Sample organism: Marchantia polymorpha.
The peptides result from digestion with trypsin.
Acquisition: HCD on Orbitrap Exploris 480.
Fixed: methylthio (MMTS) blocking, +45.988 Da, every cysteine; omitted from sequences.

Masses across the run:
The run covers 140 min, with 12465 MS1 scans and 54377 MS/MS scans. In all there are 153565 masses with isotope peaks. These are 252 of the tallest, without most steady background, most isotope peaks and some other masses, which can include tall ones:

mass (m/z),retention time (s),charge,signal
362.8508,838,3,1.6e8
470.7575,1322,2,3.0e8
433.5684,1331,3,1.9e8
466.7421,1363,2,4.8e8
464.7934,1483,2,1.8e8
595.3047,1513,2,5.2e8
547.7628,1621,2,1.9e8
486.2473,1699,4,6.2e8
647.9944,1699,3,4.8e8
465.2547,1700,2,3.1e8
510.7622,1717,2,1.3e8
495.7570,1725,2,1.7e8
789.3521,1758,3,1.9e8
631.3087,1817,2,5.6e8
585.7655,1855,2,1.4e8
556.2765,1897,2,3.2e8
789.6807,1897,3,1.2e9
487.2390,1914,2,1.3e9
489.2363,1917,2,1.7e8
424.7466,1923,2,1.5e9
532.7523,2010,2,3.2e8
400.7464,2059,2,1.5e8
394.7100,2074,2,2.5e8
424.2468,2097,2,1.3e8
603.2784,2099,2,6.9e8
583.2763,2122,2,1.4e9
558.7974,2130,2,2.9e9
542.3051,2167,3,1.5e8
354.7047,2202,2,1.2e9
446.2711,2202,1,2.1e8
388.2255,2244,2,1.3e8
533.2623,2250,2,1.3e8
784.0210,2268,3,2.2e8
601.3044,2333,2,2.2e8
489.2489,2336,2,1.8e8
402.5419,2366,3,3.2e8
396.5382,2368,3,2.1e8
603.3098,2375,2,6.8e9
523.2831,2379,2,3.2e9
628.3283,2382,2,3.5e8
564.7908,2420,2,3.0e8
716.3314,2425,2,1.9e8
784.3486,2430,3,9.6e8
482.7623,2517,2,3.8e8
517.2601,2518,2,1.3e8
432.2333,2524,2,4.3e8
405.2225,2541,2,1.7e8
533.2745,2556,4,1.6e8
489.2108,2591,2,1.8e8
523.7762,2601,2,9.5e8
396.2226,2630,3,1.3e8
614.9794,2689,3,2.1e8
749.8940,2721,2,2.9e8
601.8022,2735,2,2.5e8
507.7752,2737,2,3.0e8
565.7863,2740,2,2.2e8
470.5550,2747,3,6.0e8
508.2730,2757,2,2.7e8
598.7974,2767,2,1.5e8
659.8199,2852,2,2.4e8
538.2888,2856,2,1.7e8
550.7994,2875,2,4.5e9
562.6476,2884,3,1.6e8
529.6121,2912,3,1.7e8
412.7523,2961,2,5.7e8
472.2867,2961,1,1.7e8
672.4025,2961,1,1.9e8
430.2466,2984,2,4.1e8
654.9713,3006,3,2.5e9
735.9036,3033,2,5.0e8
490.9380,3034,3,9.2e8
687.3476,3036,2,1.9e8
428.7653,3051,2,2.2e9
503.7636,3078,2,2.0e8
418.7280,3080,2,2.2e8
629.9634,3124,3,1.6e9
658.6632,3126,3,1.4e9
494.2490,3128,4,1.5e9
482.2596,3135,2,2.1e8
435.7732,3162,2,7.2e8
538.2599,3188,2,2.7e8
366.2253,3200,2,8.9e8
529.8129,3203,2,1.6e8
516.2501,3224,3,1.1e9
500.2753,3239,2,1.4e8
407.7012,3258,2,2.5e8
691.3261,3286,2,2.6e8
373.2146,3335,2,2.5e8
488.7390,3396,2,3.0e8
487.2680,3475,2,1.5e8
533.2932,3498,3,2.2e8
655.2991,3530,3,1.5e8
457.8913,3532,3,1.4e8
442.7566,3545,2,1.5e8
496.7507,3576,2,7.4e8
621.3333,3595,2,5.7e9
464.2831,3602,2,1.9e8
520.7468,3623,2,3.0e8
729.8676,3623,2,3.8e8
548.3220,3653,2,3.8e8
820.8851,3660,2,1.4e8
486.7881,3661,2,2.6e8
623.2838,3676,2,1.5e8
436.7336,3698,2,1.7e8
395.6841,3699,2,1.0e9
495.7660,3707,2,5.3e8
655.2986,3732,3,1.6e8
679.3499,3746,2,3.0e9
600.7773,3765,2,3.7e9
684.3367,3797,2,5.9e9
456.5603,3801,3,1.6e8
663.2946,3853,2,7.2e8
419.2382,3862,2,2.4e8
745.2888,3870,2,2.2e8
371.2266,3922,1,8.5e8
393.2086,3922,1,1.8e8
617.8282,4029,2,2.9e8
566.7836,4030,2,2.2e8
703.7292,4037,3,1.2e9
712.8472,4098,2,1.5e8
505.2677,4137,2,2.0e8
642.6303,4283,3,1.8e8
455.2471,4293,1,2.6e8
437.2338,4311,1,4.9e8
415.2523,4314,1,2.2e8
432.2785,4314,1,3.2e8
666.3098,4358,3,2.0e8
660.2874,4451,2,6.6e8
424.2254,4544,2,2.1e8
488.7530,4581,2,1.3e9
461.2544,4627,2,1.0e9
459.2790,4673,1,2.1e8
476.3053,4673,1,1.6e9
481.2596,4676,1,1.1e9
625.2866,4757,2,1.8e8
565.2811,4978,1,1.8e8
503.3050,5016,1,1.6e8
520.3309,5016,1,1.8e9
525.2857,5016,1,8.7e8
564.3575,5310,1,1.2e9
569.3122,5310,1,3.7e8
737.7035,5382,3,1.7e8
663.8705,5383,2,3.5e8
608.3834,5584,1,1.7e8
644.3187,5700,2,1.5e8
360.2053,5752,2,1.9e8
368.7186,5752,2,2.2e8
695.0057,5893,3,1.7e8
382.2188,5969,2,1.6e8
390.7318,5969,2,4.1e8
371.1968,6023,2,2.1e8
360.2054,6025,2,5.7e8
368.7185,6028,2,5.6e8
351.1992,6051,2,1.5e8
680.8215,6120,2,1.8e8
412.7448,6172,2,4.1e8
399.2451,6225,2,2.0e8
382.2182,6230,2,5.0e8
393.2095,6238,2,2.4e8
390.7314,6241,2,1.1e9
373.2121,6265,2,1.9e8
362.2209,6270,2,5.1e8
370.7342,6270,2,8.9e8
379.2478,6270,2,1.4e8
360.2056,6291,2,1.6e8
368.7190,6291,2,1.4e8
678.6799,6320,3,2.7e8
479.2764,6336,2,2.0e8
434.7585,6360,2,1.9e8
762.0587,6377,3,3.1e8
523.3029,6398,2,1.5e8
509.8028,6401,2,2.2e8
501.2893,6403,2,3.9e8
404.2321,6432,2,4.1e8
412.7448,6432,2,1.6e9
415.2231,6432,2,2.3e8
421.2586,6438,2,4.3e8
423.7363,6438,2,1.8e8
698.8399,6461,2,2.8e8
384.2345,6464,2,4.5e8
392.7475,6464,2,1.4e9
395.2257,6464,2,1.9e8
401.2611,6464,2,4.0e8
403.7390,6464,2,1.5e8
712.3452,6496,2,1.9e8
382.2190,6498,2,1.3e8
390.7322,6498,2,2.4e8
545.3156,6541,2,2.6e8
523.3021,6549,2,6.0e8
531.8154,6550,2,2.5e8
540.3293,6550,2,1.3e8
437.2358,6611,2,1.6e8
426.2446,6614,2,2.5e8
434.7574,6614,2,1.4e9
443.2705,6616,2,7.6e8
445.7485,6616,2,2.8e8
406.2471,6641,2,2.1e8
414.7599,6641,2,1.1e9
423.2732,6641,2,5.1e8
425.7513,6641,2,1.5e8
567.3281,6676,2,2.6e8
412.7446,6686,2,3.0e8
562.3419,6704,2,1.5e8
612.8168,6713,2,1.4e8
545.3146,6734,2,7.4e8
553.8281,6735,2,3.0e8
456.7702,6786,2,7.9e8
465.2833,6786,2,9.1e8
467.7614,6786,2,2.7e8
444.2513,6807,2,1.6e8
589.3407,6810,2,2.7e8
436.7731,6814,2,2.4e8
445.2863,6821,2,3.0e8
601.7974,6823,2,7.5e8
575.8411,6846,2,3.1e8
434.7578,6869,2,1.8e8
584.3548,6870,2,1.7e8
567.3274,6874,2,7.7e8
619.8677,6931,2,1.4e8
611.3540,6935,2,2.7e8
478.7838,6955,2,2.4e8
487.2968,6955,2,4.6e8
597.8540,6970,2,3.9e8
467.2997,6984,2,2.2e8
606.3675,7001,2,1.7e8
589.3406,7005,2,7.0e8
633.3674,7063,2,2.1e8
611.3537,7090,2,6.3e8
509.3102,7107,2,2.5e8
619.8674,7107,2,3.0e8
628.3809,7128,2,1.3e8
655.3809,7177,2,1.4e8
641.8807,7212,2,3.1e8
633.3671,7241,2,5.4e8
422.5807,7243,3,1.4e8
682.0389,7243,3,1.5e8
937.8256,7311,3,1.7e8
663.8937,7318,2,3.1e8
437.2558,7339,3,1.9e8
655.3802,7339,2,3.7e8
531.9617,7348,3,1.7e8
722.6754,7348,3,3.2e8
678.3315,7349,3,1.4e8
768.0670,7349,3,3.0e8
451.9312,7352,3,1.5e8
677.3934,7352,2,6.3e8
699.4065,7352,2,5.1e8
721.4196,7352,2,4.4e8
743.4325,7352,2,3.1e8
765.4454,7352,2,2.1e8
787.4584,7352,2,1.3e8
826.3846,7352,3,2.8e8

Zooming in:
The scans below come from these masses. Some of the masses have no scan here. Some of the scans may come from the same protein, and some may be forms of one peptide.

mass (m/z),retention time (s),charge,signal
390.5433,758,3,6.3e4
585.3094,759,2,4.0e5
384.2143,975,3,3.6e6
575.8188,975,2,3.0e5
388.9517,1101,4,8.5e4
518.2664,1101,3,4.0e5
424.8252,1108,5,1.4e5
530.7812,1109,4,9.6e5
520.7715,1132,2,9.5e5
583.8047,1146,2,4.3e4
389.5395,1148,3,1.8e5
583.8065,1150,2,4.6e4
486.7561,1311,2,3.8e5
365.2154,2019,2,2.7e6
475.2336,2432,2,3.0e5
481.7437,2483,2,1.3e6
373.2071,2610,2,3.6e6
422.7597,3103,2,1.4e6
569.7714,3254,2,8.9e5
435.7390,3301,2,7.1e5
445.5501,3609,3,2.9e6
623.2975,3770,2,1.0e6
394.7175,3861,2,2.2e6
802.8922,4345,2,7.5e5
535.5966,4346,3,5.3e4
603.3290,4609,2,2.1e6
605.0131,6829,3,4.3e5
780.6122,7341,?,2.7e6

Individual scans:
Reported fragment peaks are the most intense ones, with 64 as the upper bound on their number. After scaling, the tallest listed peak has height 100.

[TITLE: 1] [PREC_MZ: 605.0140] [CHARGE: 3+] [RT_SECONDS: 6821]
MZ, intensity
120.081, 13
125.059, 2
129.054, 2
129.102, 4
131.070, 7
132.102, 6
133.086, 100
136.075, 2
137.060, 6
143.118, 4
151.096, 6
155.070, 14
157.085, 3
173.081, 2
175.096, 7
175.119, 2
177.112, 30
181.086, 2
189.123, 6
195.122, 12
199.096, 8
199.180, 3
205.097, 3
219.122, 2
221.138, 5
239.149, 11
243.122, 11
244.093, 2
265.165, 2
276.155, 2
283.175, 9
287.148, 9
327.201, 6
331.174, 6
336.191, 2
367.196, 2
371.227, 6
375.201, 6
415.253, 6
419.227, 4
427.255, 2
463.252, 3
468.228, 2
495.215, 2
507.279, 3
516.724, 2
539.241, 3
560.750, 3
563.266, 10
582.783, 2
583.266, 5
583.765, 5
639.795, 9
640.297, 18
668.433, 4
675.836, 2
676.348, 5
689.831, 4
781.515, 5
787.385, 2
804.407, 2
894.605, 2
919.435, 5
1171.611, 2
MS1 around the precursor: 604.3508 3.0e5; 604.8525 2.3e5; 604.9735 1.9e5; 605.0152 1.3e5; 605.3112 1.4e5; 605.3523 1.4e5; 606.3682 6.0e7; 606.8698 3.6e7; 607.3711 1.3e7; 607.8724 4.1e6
Ion assignments:
276.155	y2
563.266	y5
676.348	y6
804.407	y7
919.435	y8
668.433	b6
781.515	b7
894.605	b8
129.102	y1-H2O
787.385	y7-NH3
Peptide: IKLELALLDQISAEEK, probability 90%
From: UTP--glucose-1-phosphate uridylyltransferase (AXG93_267s1180, A0A176VMI2)

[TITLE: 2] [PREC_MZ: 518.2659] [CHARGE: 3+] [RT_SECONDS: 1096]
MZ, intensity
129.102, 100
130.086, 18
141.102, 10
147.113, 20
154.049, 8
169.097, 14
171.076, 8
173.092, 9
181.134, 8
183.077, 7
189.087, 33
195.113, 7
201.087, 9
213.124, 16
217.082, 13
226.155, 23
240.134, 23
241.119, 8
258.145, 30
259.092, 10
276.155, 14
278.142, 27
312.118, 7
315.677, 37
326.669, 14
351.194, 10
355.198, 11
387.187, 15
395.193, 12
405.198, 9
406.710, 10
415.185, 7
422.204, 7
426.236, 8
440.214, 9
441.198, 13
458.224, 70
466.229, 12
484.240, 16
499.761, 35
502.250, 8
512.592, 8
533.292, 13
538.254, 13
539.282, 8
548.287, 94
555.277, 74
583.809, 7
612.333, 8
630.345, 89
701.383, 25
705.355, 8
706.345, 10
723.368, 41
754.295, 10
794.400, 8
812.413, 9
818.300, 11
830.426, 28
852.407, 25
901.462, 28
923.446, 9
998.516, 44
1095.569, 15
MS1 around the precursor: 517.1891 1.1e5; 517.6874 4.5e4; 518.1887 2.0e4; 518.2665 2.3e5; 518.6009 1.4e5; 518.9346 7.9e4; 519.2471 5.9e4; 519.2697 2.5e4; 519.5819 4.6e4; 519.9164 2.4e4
Ion assignments:
147.113	y1
276.155	y2
405.198	y3
533.292	y4
630.345	y5
315.677	y5++
701.383	y6
351.194	y6++
830.426	y7
901.462	y8
998.516	y9
499.761	y9++
1095.569	y10
548.287	y10++
583.809	y11++
258.145	b2
387.187	b3
458.224	b4
555.277	b5
278.142	b5++
326.669	b6++
723.368	b7
852.407	b8
923.446	b9
129.102	y1-H2O
130.086	y1-NH3
612.333	y5-H2O
812.413	y7-H2O
406.710	y7-H2O++
539.282	y10-H2O++
240.134	b2-H2O
241.119	b2-NH3
440.214	b4-H2O
441.198	b4-NH3
538.254	b5-NH3
705.355	b7-H2O
706.345	b7-NH3
512.592	precursor-NH3+++
141.102	internal AP-CO
169.097	internal AP
173.092	internal EA-CO
183.077	internal EA-H2O
195.113	internal PP
201.087	internal EA
226.155	internal PK
259.092	internal EE
355.198	internal PKE
395.193	internal EAPP
426.236	internal EAPK
466.229	internal PPAEA
484.240	internal PKEE
Peptide: KEEAPPAEAPKEEK, probability 99%
From: HMA domain-containing protein (AXG93_1527s1030, A0A176W9P5)

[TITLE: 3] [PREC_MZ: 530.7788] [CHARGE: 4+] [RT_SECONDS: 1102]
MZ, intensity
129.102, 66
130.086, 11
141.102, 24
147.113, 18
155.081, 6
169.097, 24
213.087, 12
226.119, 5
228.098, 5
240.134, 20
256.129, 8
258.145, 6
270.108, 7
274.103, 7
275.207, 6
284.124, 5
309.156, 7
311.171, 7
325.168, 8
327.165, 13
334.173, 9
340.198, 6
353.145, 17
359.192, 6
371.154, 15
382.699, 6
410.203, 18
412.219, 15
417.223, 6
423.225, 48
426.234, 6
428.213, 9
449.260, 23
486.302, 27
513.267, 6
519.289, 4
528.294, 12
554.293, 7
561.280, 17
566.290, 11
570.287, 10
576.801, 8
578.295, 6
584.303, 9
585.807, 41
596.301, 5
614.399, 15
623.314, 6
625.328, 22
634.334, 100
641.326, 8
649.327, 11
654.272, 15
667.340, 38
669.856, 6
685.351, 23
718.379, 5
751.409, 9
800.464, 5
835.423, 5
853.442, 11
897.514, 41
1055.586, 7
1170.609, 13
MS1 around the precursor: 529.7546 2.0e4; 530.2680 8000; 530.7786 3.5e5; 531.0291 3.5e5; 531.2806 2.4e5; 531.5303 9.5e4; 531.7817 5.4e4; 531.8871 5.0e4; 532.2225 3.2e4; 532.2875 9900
Ion assignments:
147.113	y1
275.207	y2
486.302	y4
614.399	y5
800.464	y7
897.514	y8
449.260	y8++
1055.586	y10
528.294	y10++
1170.609	y11
585.807	y11++
634.334	y12++
423.225	y12+++
669.856	y13++
718.379	y14++
258.145	b2
412.219	b4
513.267	b5
584.303	b6
685.351	b7
853.442	b9
129.102	y1-H2O
130.086	y1-NH3
519.289	y10-H2O++
576.801	y11-H2O++
625.328	y12-H2O++
240.134	b2-H2O
169.097	b3-H2O++
566.290	b6-H2O
667.340	b7-H2O
334.173	b7-H2O++
382.699	b8-H2O++
835.423	b9-H2O
155.081	internal PG
213.087	internal PN[Deamidated]
256.129	internal PGT
270.108	internal PN[Deamidated]G
274.103	internal N[Deamidated]GT
284.124	internal APN[Deamidated]
327.165	internal PGTA
340.198	internal KPN
371.154	internal PN[Deamidated]GT
428.213	internal PGTAT
623.314	internal PADKPN
Peptide: EKPGTATPAPN[Deamidated]GTPADKPNKK, probability 99%
From: tRNA-binding domain-containing protein (AXG93_2079s1140, A0A176VUW3)

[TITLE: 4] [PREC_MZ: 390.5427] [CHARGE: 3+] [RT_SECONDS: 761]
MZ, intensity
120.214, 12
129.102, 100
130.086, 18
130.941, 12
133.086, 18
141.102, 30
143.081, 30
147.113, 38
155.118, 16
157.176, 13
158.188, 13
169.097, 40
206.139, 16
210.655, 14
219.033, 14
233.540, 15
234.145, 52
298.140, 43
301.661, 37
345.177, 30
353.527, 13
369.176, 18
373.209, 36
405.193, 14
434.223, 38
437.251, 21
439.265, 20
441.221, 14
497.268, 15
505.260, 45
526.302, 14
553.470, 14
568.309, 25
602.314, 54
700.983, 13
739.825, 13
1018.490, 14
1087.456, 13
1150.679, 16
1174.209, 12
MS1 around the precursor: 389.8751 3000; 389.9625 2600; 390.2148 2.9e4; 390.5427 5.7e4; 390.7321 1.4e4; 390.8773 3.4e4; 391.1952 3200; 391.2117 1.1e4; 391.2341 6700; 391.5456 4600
Ion assignments:
147.113	y1
234.145	y2
434.223	y4
505.260	y5
602.314	y6
301.661	y6++
143.081	b2
439.265	b5
568.309	b6
129.102	y1-H2O
130.086	y1-NH3
345.177	y3-H2O
441.221	y9-H2O++
141.102	internal PA-CO
169.097	internal PA
298.140	internal PAE
369.176	internal AEPA
Peptide: AAKPAEPAAESK, probability 99%
From: HMA domain-containing protein (AXG93_1527s1030, A0A176W9P5)

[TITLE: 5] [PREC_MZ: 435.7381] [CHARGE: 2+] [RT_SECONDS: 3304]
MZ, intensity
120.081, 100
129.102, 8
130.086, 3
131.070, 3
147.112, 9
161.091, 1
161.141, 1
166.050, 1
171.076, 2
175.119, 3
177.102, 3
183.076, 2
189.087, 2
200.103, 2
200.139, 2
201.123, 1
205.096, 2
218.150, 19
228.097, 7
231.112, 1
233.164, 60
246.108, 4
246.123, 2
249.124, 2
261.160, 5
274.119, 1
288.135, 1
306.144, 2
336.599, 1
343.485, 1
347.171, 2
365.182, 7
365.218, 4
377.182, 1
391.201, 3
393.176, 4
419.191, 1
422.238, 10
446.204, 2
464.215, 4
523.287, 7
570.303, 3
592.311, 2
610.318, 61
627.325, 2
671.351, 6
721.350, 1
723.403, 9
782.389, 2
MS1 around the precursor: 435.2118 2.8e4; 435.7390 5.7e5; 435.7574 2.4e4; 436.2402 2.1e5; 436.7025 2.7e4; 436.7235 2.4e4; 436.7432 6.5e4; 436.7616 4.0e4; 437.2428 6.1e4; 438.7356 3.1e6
Ion assignments:
147.112	y1
218.150	y2
365.218	y3
422.238	y4
523.287	y5
610.318	y6
723.403	y7
261.160	b2
129.102	y1-H2O
130.086	y1-NH3
200.139	y2-H2O
201.123	y2-NH3
592.311	y6-H2O
233.164	a2
161.091	internal ST-CO
171.076	internal ST-H2O
177.102	internal GF-CO
189.087	internal ST
205.096	internal GF
228.097	internal STG-H2O
246.108	internal STG
288.135	internal TGF-H2O
306.144	internal TGF
377.182	internal TGFA
393.176	internal STGF
120.081	Imm-F
Peptide: FISTGFAK, probability 99%
From: Mg-protoporphyrin IX chelatase (AXG93_93s1460, A0A176WSA2)

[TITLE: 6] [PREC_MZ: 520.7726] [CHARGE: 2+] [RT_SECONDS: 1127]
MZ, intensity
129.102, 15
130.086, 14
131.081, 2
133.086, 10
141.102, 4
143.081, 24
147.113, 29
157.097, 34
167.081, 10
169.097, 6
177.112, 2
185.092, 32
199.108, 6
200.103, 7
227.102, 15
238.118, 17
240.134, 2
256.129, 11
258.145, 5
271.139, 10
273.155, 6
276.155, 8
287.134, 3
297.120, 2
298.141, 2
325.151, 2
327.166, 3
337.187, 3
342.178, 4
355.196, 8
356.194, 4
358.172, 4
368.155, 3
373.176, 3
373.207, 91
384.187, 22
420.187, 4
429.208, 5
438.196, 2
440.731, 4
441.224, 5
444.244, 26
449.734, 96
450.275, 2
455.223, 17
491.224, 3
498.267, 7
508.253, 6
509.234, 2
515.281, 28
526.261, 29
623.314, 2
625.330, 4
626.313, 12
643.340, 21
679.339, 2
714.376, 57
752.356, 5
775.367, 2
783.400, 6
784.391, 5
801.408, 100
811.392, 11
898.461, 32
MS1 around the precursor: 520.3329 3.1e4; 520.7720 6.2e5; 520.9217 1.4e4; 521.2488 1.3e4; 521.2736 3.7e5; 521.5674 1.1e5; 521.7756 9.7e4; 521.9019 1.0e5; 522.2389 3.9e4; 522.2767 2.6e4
Ion assignments:
147.113	y1
276.155	y2
373.207	y3
444.244	y4
515.281	y5
258.145	y5++
643.340	y6
714.376	y7
801.408	y8
898.461	y9
449.734	y9++
143.081	b2
240.134	b3
327.166	b4
526.261	b6
129.102	y1-H2O
130.086	y1-NH3
355.196	y3-H2O
625.330	y6-H2O
626.313	y6-NH3
783.400	y8-H2O
440.731	y9-H2O++
441.224	y9-NH3++
508.253	b6-H2O
509.234	b6-NH3
498.267	a6
141.102	internal AP-CO
157.097	internal PS-CO
167.081	internal PS-H2O
169.097	internal AP
185.092	internal PS
199.108	internal PE-CO
200.103	internal AQ
227.102	internal PE
238.118	internal APS-H2O
256.129	internal APS
271.139	internal AQA
287.134	internal SAQ
298.141	internal APE
342.178	internal AQAA
358.172	internal SAQA
384.187	internal PSAQ
455.223	internal PSAQA
Peptide: AAPSAQAAPEK, probability 99%
From: tRNA-binding domain-containing protein (AXG93_2079s1140, A0A176VUW3)

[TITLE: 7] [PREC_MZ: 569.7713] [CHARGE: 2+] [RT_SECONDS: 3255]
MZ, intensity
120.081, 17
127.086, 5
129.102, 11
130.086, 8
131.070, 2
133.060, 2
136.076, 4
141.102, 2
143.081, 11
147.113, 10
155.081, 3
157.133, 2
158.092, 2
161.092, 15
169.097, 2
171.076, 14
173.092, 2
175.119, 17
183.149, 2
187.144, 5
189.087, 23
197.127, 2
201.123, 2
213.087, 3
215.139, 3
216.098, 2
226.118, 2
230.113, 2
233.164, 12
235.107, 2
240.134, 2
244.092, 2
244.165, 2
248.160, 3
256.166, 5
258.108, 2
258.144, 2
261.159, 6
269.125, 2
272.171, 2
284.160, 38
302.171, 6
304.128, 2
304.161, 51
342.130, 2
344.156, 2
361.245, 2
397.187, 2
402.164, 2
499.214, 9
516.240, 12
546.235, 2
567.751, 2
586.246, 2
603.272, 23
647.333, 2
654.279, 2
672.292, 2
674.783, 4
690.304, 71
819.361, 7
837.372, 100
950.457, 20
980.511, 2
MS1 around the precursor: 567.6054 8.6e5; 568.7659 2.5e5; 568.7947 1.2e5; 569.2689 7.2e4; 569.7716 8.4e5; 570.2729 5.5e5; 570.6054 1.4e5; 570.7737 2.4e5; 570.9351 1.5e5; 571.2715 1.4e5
Ion assignments:
175.119	y1
304.161	y2
516.240	y4
603.272	y5
690.304	y6
837.372	y7
950.457	y8
189.087	b2
302.171	b3
158.092	y1-NH3
402.164	y3-NH3
499.214	y4-NH3
586.246	y5-NH3
672.292	y6-H2O
819.361	y7-H2O
171.076	b2-H2O
284.160	b3-H2O
161.092	a2
187.144	internal TI-CO
197.127	internal TI-H2O
213.087	internal PD
215.139	internal TI
233.164	internal IF-CO
235.107	internal FS
261.159	internal IF
342.130	internal PDE
120.081	Imm-F
Peptide: STIFSSPDER, probability 99%
From: HMA domain-containing protein (AXG93_1527s1030, A0A176W9P5)

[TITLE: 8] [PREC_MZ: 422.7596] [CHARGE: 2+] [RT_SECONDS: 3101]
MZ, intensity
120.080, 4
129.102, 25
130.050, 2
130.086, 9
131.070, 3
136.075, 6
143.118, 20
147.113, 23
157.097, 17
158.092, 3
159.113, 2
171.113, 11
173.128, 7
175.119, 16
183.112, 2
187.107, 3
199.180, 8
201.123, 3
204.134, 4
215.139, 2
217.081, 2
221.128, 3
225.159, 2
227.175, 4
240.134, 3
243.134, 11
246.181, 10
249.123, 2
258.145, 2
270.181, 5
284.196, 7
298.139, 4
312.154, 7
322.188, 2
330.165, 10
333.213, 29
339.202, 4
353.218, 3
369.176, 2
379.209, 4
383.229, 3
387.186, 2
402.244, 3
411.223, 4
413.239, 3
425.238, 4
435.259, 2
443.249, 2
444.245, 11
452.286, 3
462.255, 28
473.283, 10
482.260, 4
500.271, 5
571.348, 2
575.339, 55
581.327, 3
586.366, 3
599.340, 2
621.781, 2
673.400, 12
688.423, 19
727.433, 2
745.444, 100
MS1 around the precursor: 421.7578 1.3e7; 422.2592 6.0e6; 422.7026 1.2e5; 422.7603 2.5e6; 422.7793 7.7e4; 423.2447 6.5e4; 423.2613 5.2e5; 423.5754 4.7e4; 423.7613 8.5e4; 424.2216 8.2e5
Ion assignments:
147.113	y1
246.181	y2
333.213	y3
462.255	y4
575.339	y5
688.423	y6
745.444	y7
157.097	b2
270.181	b3
599.340	b6
130.086	y1-NH3
444.245	y4-H2O
727.433	y7-H2O
581.327	b6-H2O
129.102	a2
571.348	a6
143.118	internal GI-CO
159.113	internal SV-CO
171.113	internal GI
187.107	internal SV
199.180	internal II-CO
215.139	internal IE-CO
217.081	internal ES
227.175	internal II
243.134	internal IE
284.196	internal GII
312.154	internal IES-H2O
330.165	internal IES
413.239	internal GIIE
443.249	internal IIES
Peptide: VGIIESVK, probability 99%
From: tRNA-binding domain-containing protein (AXG93_2079s1140, A0A176VUW3)

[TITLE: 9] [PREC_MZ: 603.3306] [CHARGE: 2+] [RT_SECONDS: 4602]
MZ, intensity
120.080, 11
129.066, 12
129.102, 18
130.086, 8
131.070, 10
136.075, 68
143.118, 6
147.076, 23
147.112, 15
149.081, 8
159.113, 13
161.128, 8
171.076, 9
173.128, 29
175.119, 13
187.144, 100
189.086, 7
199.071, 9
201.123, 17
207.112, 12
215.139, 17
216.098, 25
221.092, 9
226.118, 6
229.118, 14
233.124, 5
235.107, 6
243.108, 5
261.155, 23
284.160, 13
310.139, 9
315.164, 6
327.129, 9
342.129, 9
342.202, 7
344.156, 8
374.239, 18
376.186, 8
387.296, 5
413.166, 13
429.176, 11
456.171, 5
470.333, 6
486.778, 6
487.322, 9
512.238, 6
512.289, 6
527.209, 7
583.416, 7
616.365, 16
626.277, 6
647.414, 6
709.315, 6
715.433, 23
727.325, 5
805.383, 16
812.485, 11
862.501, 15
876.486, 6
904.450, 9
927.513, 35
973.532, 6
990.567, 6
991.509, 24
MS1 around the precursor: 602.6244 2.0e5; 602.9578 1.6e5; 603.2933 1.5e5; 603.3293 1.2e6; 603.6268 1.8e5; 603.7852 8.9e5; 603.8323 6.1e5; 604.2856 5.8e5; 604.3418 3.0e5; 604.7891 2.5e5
Ion assignments:
147.112	y1
261.155	y2
374.239	y3
487.322	y4
616.365	y5
715.433	y6
862.501	y7
990.567	y8
216.098	b2
344.156	b3
129.102	y1-H2O
130.086	y1-NH3
973.532	y8-NH3
486.778	y8-H2O++
199.071	b2-NH3
327.129	b3-NH3
342.202	internal VEI
376.186	internal FVE
120.080	Imm-F
Peptide: TNQFVEILNK, probability 99%
From: phosphoethanolamine N-methyltransferase (AXG93_4620s1080, A0A176VWV5)

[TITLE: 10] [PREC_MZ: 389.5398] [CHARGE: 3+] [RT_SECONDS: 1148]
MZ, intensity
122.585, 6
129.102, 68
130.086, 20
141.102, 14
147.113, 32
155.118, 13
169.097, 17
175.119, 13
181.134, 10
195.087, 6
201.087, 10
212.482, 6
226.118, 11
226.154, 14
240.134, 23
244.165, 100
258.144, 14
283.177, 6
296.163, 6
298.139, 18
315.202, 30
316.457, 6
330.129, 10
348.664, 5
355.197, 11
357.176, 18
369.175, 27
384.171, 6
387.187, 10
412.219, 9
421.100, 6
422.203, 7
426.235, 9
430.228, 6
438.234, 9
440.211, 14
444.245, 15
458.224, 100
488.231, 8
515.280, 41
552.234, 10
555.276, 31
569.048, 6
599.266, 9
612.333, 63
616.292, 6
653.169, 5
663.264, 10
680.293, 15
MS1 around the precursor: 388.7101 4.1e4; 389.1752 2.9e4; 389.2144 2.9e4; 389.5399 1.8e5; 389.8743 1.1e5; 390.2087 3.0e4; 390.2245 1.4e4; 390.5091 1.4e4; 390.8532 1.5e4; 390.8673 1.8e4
Against scan 2, this peptide measures about 386.18 Da lighter. Recurring here: that scan's b2, b3, b4, b5 and y1. Shifted by that mass, divided by the ion's charge: scan 2's y5 to 244.165 (y2 here), y5++ to 122.585 (y2++ here), y6 to 315.202 (y3 here), y7 to 444.245 (y4 here), y8 to 515.280 (y5 here).
Ion assignments:
147.113	y1
244.165	y2
122.585	y2++
315.202	y3
444.245	y4
515.280	y5
612.333	y6
355.197	y7++
258.144	b2
387.187	b3
458.224	b4
555.276	b5
129.102	y1-H2O
130.086	y1-NH3
226.154	y2-H2O
426.235	y4-H2O
240.134	b2-H2O
369.175	b3-H2O
440.211	b4-H2O
430.228	a4
141.102	internal AP-CO
169.097	internal AP
201.087	internal EA
298.139	internal EAP
330.129	internal EEA
Peptide: KEEAPPAEAPK, probability 99%
From: HMA domain-containing protein (AXG93_1527s1030, A0A176W9P5)

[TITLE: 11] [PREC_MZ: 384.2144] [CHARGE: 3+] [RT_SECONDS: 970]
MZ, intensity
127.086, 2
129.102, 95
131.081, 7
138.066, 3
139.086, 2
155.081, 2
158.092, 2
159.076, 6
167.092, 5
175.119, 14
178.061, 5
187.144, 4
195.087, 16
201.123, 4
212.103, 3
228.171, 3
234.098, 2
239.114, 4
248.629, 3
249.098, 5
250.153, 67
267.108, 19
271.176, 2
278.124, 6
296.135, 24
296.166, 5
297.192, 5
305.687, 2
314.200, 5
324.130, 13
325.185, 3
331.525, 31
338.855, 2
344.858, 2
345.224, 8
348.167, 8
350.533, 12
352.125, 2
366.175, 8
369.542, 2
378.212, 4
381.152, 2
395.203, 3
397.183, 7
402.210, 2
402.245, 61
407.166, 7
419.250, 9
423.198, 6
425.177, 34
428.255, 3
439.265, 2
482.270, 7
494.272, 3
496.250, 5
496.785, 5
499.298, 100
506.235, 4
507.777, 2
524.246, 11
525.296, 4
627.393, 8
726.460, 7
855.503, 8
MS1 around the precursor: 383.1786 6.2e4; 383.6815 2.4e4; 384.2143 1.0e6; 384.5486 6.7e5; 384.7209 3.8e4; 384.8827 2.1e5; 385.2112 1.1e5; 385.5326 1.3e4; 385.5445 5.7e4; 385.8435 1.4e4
Ion assignments:
175.119	y1
345.224	y3
402.245	y4
499.298	y5
250.153	y5++
627.393	y6
314.200	y6++
726.460	y7
855.503	y8
428.255	y8++
496.785	y9++
331.525	y9+++
525.296	y10++
350.533	y10+++
159.076	b2
296.135	b3
425.177	b4
524.246	b5
158.092	y1-NH3
271.176	y2-NH3
482.270	y5-NH3
305.687	y6-NH3++
419.250	y8-H2O++
278.124	b3-H2O
407.166	b4-H2O
506.235	b5-H2O
131.081	a2
397.183	a4
496.250	a5
378.212	precursor-H2O+++
127.086	internal PG-CO
155.081	internal PG
167.092	internal GH-CO
195.087	internal GH
212.103	internal PGG
228.171	internal VK
239.114	internal HE-CO
249.098	internal HE-H2O
267.108	internal HE
324.130	internal GHE
325.185	internal PGGI
348.167	internal HEV-H2O
366.175	internal HEV
423.198	internal GHEV
494.272	internal HEVK
Peptide: TGHEVKPGGIR, probability 99%
From: Peptidase C14 caspase domain-containing protein (AXG93_163s1010, A0A176VDT2)

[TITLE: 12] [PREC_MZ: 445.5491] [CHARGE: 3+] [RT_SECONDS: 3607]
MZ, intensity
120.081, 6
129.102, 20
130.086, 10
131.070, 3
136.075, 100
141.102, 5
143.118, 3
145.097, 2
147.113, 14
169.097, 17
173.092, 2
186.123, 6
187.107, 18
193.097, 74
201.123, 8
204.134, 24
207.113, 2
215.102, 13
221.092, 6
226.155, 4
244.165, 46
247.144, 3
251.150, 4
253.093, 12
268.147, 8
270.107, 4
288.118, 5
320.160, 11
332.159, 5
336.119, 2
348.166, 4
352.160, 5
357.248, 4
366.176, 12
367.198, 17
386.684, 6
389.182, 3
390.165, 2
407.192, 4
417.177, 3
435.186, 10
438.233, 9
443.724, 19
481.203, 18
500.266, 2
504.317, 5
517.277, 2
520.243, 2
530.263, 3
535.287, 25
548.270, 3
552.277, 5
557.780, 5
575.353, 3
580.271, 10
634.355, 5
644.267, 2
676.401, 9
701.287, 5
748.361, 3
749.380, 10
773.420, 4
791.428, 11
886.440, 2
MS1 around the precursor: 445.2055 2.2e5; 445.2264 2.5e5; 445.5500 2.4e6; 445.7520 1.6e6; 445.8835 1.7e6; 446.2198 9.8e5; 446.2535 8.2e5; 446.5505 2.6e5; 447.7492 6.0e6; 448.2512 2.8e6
Ion assignments:
147.113	y1
204.134	y2
367.198	y3
438.233	y4
535.287	y5
268.147	y5++
634.355	y6
749.380	y7
886.440	y8
443.724	y8++
500.266	y9++
557.780	y10++
221.092	b2
336.119	b3
701.287	b6
129.102	y1-H2O
130.086	y1-NH3
186.123	y2-H2O
187.107	y2-NH3
193.097	a2
141.102	internal PA-CO
169.097	internal PA
251.150	internal LH
253.093	internal HD
332.159	internal PAY
352.160	internal HDV
366.176	internal DLH
389.182	internal PAYG
481.203	internal DLHD
136.075	Imm-Y
Peptide: GYDLHDVPAYGK, probability 99%
From: phosphoethanolamine N-methyltransferase (AXG93_4620s1080, A0A176VWV5)
Probable second peptide in the scan: VDTAFIPK/2 at m/z 445.75, with b2 215.102, y2 244.165, y3 357.248, y4 504.317, y5 575.353, y6 676.401, y7 791.428

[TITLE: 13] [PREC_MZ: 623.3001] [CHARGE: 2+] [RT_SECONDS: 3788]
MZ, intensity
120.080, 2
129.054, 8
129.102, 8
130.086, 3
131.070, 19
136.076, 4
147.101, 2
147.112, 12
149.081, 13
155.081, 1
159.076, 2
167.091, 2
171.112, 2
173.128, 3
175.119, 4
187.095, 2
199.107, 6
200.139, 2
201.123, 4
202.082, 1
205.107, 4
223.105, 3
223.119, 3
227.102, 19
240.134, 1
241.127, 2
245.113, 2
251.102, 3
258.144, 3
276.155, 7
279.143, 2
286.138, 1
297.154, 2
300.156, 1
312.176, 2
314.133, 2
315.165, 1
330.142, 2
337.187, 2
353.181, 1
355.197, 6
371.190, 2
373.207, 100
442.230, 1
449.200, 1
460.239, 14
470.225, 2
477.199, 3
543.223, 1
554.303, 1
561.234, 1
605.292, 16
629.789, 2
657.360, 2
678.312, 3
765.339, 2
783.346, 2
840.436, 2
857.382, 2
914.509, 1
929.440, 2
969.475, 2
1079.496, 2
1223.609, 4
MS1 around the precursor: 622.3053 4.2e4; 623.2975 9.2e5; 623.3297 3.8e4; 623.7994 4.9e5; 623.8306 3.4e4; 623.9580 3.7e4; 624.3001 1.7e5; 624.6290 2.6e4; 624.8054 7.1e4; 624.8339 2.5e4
Ion assignments: none
Peptide: unassigned

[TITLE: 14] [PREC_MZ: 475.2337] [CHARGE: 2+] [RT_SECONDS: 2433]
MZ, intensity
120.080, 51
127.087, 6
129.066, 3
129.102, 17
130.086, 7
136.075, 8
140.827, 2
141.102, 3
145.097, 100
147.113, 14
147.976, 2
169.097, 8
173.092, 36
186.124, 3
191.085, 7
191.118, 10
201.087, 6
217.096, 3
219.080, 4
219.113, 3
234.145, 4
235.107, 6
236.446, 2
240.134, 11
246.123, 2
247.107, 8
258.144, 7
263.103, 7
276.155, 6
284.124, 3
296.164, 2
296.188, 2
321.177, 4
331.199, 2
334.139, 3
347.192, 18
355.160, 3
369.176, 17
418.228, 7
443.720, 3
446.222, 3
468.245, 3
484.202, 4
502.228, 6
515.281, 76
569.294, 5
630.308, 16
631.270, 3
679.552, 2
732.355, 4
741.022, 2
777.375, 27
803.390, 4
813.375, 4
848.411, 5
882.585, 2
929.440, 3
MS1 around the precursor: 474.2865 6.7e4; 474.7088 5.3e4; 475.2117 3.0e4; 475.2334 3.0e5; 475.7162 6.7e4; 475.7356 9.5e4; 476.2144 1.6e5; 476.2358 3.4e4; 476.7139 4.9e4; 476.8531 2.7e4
Ion assignments:
147.113	y1
276.155	y2
347.192	y3
418.228	y4
515.281	y5
258.144	y5++
630.308	y6
777.375	y7
848.411	y8
173.092	b2
129.102	y1-H2O
130.086	y1-NH3
145.097	a2
141.102	internal PA-CO
169.097	internal PA
191.118	internal AF-CO
201.087	internal AE
219.113	internal AF
235.107	internal FD-CO
240.134	internal PAA
263.103	internal FD
284.124	internal DPA
334.139	internal AFD
355.160	internal DPAA
369.176	internal PAAE
120.080	Imm-F
Peptide: TAFDPAAEK, probability 99%
From: Uncharacterized protein (AXG93_2016s1140, A0A176VV83)

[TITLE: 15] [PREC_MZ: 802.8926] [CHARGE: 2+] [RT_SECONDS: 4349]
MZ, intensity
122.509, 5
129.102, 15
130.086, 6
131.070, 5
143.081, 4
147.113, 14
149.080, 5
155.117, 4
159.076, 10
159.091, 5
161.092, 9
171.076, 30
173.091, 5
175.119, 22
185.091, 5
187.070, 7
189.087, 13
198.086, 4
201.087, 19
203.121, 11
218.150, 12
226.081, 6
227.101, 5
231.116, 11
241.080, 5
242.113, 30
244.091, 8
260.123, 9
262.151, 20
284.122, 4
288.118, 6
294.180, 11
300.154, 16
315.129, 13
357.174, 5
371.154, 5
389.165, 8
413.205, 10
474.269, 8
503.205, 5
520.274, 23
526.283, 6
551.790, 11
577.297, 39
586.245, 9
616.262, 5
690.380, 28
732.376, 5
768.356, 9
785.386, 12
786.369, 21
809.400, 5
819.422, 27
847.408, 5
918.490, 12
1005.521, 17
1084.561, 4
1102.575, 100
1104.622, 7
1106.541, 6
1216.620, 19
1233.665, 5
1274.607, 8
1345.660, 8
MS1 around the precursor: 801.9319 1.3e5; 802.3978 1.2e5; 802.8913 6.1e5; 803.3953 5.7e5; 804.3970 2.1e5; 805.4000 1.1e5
Ion assignments:
147.113	y1
294.180	y2
520.274	y4
577.297	y5
690.380	y6
819.422	y7
918.490	y8
1005.521	y9
1102.575	y10
551.790	y10++
1216.620	y11
1345.660	y12
189.087	b2
260.123	b3
389.165	b4
503.205	b5
129.102	y1-H2O
130.086	y1-NH3
1084.561	y10-H2O
171.076	b2-H2O
242.113	b3-H2O
371.154	b4-H2O
768.356	b8-H2O
161.092	a2
159.076	internal SA
173.091	internal AE-CO
185.091	internal PS
201.087	internal AE
226.081	internal EN-H2O
227.101	internal PE
244.091	internal EN
284.122	internal GPE
288.118	internal SAE
300.154	internal ELG
315.129	internal AEN
413.205	internal PSVE
526.283	internal PSVEL
Peptide: TSAENPSVELGPEFK, probability 99%
From: UTP--glucose-1-phosphate uridylyltransferase (AXG93_267s1180, A0A176VMI2)

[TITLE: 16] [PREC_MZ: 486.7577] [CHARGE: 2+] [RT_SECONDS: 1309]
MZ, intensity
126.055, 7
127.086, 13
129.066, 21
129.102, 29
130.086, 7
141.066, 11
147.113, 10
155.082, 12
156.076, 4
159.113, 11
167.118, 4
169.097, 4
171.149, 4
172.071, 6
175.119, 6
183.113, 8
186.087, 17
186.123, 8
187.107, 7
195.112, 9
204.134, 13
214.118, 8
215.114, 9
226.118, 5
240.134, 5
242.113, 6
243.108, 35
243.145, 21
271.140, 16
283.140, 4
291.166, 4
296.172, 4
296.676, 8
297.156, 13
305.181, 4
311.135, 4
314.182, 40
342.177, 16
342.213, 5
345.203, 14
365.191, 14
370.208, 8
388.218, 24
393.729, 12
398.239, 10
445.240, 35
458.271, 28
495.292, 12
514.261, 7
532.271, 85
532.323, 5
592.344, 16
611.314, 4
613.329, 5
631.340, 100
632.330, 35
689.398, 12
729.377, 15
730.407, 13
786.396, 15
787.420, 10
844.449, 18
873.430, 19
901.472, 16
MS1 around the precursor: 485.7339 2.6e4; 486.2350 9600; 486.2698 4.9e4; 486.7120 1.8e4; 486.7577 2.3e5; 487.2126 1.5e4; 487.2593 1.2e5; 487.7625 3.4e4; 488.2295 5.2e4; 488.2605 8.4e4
Ion assignments:
147.113	y1
204.134	y2
291.166	y3
388.218	y4
445.240	y5
532.271	y6
631.340	y7
730.407	y8
844.449	y10
901.472	y11
129.066	b2
186.087	b3
243.108	b4
342.177	b5
129.102	y1-H2O
130.086	y1-NH3
186.123	y2-H2O
187.107	y2-NH3
370.208	y4-H2O
514.261	y6-H2O
613.329	y7-H2O
215.114	a4
314.182	a5
127.086	internal GP-CO
155.082	internal GP
172.071	internal GGG
214.118	internal GGV
242.113	internal SGP
271.140	internal GGGV
Peptide: AGGGVVSGPSGK, probability 99%
From: Major facilitator superfamily (MFS) profile domain-containing protein (AXG93_4461s1540, A0A176WRK6)

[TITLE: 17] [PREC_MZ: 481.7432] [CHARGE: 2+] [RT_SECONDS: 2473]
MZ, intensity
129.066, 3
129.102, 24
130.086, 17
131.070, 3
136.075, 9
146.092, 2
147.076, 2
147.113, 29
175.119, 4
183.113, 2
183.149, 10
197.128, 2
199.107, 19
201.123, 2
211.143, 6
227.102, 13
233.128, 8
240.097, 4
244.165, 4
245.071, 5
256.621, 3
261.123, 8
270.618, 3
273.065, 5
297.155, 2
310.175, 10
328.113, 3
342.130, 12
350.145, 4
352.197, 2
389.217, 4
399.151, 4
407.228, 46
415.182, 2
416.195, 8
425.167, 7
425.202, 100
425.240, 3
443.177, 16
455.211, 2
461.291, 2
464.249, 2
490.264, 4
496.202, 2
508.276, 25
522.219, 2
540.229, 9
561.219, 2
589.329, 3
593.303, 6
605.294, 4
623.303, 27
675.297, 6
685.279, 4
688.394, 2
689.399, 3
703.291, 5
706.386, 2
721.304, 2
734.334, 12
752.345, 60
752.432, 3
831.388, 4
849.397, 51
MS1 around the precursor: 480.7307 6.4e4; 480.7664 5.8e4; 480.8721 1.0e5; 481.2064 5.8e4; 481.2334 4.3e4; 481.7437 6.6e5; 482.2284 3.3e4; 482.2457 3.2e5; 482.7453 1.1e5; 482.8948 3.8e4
Ion assignments:
147.113	y1
310.175	y2
407.228	y3
508.276	y4
623.303	y5
752.345	y6
849.397	y7
425.202	y7++
211.143	b2
455.211	b4
129.102	y1-H2O
130.086	y1-NH3
389.217	y3-H2O
490.264	y4-H2O
605.294	y5-H2O
734.334	y6-H2O
831.388	y7-H2O
416.195	y7-H2O++
183.149	a2
199.107	internal TP
227.102	internal PE
233.128	internal PY-CO
261.123	internal PY
342.130	internal PED
443.177	internal PEDT
540.229	internal PEDTP
703.291	internal PEDTPY
136.075	Imm-Y
Peptide: LPEDTPYK, probability 99%
From: Sucrose synthase (MARPO_0122s0057, A0A2R6W9W3)

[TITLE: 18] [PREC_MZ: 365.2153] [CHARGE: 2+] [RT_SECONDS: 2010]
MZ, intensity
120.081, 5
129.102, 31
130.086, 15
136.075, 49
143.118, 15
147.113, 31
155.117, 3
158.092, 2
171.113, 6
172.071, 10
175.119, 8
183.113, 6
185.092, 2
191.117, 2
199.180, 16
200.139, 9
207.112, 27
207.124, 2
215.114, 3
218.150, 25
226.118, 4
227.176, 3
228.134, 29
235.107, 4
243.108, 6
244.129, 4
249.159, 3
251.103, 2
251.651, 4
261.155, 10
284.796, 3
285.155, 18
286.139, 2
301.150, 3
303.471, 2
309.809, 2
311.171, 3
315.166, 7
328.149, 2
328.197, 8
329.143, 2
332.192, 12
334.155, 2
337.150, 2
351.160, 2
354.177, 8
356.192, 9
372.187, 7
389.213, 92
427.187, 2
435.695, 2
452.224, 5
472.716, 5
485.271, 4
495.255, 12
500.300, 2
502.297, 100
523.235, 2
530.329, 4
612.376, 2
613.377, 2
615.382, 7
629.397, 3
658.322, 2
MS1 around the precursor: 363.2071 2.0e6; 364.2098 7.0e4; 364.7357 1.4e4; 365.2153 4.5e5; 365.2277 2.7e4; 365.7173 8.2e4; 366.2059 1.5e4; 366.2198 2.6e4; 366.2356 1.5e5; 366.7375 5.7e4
Ion assignments:
147.113	y1
218.150	y2
332.192	y3
389.213	y4
502.297	y5
251.651	y5++
615.382	y6
228.134	b3
129.102	y1-H2O
130.086	y1-NH3
315.166	y3-NH3
372.187	y4-NH3
485.271	y5-NH3
495.255	b6-NH3
200.139	a3
143.118	internal GL-CO
171.113	internal GL
172.071	internal GN
199.180	internal LL-CO
227.176	internal LL
243.108	internal GNA
285.155	internal LGN
356.192	internal LGNA
Peptide: GGLLGNAK, probability 98%
From: HMA domain-containing protein (AXG93_1527s1030, A0A176W9P5)

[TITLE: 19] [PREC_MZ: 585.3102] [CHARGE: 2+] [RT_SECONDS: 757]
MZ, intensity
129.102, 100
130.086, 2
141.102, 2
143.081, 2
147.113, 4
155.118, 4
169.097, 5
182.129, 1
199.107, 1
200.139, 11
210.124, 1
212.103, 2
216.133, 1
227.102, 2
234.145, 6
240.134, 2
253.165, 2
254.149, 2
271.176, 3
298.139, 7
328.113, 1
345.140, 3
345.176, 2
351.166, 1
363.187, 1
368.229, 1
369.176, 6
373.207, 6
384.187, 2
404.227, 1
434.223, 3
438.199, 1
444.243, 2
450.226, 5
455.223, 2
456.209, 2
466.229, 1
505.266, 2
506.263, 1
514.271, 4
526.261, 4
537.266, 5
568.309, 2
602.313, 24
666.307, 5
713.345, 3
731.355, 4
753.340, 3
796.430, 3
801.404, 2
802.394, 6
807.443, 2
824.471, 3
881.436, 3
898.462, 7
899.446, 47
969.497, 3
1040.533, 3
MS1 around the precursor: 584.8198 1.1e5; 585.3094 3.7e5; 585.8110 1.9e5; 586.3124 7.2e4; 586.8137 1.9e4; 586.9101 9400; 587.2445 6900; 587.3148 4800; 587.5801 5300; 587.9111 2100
The same neutral mass as scan 4, in a different charge state and at about the same time. Shared peaks include scan 4's b2, b6, y1, y2, y4, y5 and y6.
Ion assignments:
147.113	y1
234.145	y2
363.187	y3
434.223	y4
505.266	y5
602.313	y6
731.355	y7
802.394	y8
899.446	y9
450.226	y9++
514.271	y10++
143.081	b2
271.176	b3
368.229	b4
568.309	b6
807.443	b9
129.102	y1-H2O
130.086	y1-NH3
216.133	y2-H2O
345.176	y3-H2O
713.345	y7-H2O
881.436	y9-H2O
253.165	b3-H2O
254.149	b3-NH3
240.134	internal PAA
298.139	internal PAE
369.176	internal AEPA
456.209	internal PAAES
466.229	internal PAEPA
537.266	internal PAEPAA
Peptide: AAKPAEPAAESK, probability 99%
From: HMA domain-containing protein (AXG93_1527s1030, A0A176W9P5)
Probable second peptide in the scan: KAAPSAQAAPEK/2 at m/z 584.82, with b2 200.139, y3 373.207, y4 444.243, b9 796.430, y8 801.404, y9 898.462, y10 969.497, y11 1040.533

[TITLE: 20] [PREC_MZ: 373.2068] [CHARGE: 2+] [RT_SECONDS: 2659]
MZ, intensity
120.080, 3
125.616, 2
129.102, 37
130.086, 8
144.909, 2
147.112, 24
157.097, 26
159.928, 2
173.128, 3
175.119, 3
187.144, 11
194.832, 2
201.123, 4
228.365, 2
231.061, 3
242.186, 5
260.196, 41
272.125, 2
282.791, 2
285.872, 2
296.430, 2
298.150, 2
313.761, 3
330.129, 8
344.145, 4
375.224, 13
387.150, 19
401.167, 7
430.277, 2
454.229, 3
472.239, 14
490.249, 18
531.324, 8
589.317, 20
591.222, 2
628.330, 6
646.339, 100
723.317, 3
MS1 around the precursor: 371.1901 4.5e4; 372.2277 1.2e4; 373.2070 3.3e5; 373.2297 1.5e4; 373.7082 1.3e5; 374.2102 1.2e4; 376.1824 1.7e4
Ion assignments:
147.112	y1
260.196	y2
375.224	y3
490.249	y4
589.317	y5
646.339	y6
157.097	b2
130.086	y1-NH3
242.186	y2-H2O
472.239	y4-H2O
628.330	y6-H2O
129.102	a2
231.061	internal DD
272.125	internal GVD
330.129	internal VDD
344.145	internal DDL
387.150	internal GVDD
Peptide: VGVDDLK, probability 99%
From: Mg-protoporphyrin IX chelatase (AXG93_93s1460, A0A176WSA2)

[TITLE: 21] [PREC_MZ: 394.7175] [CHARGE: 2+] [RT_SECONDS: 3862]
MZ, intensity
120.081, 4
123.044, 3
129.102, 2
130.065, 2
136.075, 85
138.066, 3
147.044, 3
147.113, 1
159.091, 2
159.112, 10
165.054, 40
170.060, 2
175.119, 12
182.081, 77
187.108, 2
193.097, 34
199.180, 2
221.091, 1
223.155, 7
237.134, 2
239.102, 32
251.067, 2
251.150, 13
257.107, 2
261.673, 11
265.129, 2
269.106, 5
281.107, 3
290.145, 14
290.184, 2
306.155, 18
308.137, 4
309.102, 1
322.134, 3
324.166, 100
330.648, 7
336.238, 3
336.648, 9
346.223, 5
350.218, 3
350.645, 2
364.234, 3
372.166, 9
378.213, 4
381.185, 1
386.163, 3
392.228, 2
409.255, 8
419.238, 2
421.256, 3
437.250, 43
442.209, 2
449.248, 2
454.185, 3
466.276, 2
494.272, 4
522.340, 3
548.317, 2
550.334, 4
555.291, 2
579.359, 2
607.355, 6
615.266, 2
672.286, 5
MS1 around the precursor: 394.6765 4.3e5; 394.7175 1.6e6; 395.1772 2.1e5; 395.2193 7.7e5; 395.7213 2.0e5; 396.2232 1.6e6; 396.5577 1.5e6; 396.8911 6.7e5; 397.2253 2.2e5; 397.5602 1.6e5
Ion assignments: none
Peptide: not identified

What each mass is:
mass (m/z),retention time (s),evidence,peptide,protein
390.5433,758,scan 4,AAKPAEPAAESK,HMA domain-containing protein (A0A176W9P5)
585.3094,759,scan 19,AAKPAEPAAESK,HMA domain-containing protein (A0A176W9P5)
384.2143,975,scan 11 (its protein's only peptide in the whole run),TGHEVKPGGIR,Peptidase C14 caspase domain-containing protein (A0A176VDT2) (rests on one peptide)
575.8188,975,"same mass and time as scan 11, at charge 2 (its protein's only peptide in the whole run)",TGHEVKPGGIR,Peptidase C14 caspase domain-containing protein (A0A176VDT2) (rests on one peptide)
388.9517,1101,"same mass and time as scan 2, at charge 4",KEEAPPAEAPKEEK,HMA domain-containing protein (A0A176W9P5)
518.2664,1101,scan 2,KEEAPPAEAPKEEK,HMA domain-containing protein (A0A176W9P5)
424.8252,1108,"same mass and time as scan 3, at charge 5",EKPGTATPAPN[Deamidated]GTPADKPNKK,tRNA-binding domain-containing protein (A0A176VUW3)
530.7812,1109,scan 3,EKPGTATPAPN[Deamidated]GTPADKPNKK,tRNA-binding domain-containing protein (A0A176VUW3)
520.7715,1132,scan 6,AAPSAQAAPEK,tRNA-binding domain-containing protein (A0A176VUW3)
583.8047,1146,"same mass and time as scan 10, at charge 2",KEEAPPAEAPK,HMA domain-containing protein (A0A176W9P5)
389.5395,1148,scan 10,KEEAPPAEAPK,HMA domain-containing protein (A0A176W9P5)
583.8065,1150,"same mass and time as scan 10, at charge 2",KEEAPPAEAPK,HMA domain-containing protein (A0A176W9P5)
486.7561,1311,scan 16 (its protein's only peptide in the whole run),AGGGVVSGPSGK,Major facilitator superfamily (MFS) profile domain-containing protein (A0A176WRK6) (rests on one peptide)
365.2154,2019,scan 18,GGLLGNAK,HMA domain-containing protein (A0A176W9P5)
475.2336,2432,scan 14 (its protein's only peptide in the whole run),TAFDPAAEK,Uncharacterized protein (A0A176VV83) (rests on one peptide)
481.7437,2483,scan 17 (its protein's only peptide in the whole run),LPEDTPYK,Sucrose synthase (A0A2R6W9W3) (rests on one peptide)
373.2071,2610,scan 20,VGVDDLK,Mg-protoporphyrin IX chelatase (A0A176WSA2)
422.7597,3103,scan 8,VGIIESVK,tRNA-binding domain-containing protein (A0A176VUW3)
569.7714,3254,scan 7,STIFSSPDER,HMA domain-containing protein (A0A176W9P5)
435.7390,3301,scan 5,FISTGFAK,Mg-protoporphyrin IX chelatase (A0A176WSA2)
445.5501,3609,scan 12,GYDLHDVPAYGK,phosphoethanolamine N-methyltransferase (A0A176VWV5)
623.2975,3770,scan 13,no label,-
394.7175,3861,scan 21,no label,-
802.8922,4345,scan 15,TSAENPSVELGPEFK,UTP--glucose-1-phosphate uridylyltransferase (A0A176VMI2)
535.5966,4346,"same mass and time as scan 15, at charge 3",TSAENPSVELGPEFK,UTP--glucose-1-phosphate uridylyltransferase (A0A176VMI2)
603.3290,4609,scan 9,TNQFVEILNK,phosphoethanolamine N-methyltransferase (A0A176VWV5)
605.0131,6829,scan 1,IKLELALLDQISAEEK,UTP--glucose-1-phosphate uridylyltransferase (A0A176VMI2)
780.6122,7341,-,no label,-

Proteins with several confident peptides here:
- Scans 1 and 15: 2 peptides of UTP--glucose-1-phosphate uridylyltransferase (AXG93_267s1180, A0A176VMI2). These scans cover residues 16-31 and 392-406 of its 476 residues.
- Scans 2, 4, 7, 10, 18 and 19: 5 peptides of HMA domain-containing protein (AXG93_1527s1030, A0A176W9P5). These scans cover residues 2-9, 126-135, 188-199 and 265-278 of its 411 residues.
- Scans 3, 6 and 8: 3 peptides of tRNA-binding domain-containing protein (AXG93_2079s1140, A0A176VUW3). These scans cover residues 176-207 and 274-281 of its 947 residues.
- Scans 5 and 20: 2 peptides of Mg-protoporphyrin IX chelatase (AXG93_93s1460, A0A176WSA2). These scans cover residues 392-398 and 731-738 of its 773 residues.
- Scans 9 and 12: 2 peptides of phosphoethanolamine N-methyltransferase (AXG93_4620s1080, A0A176VWV5). These scans cover residues 420-431 and 447-456 of its 509 residues.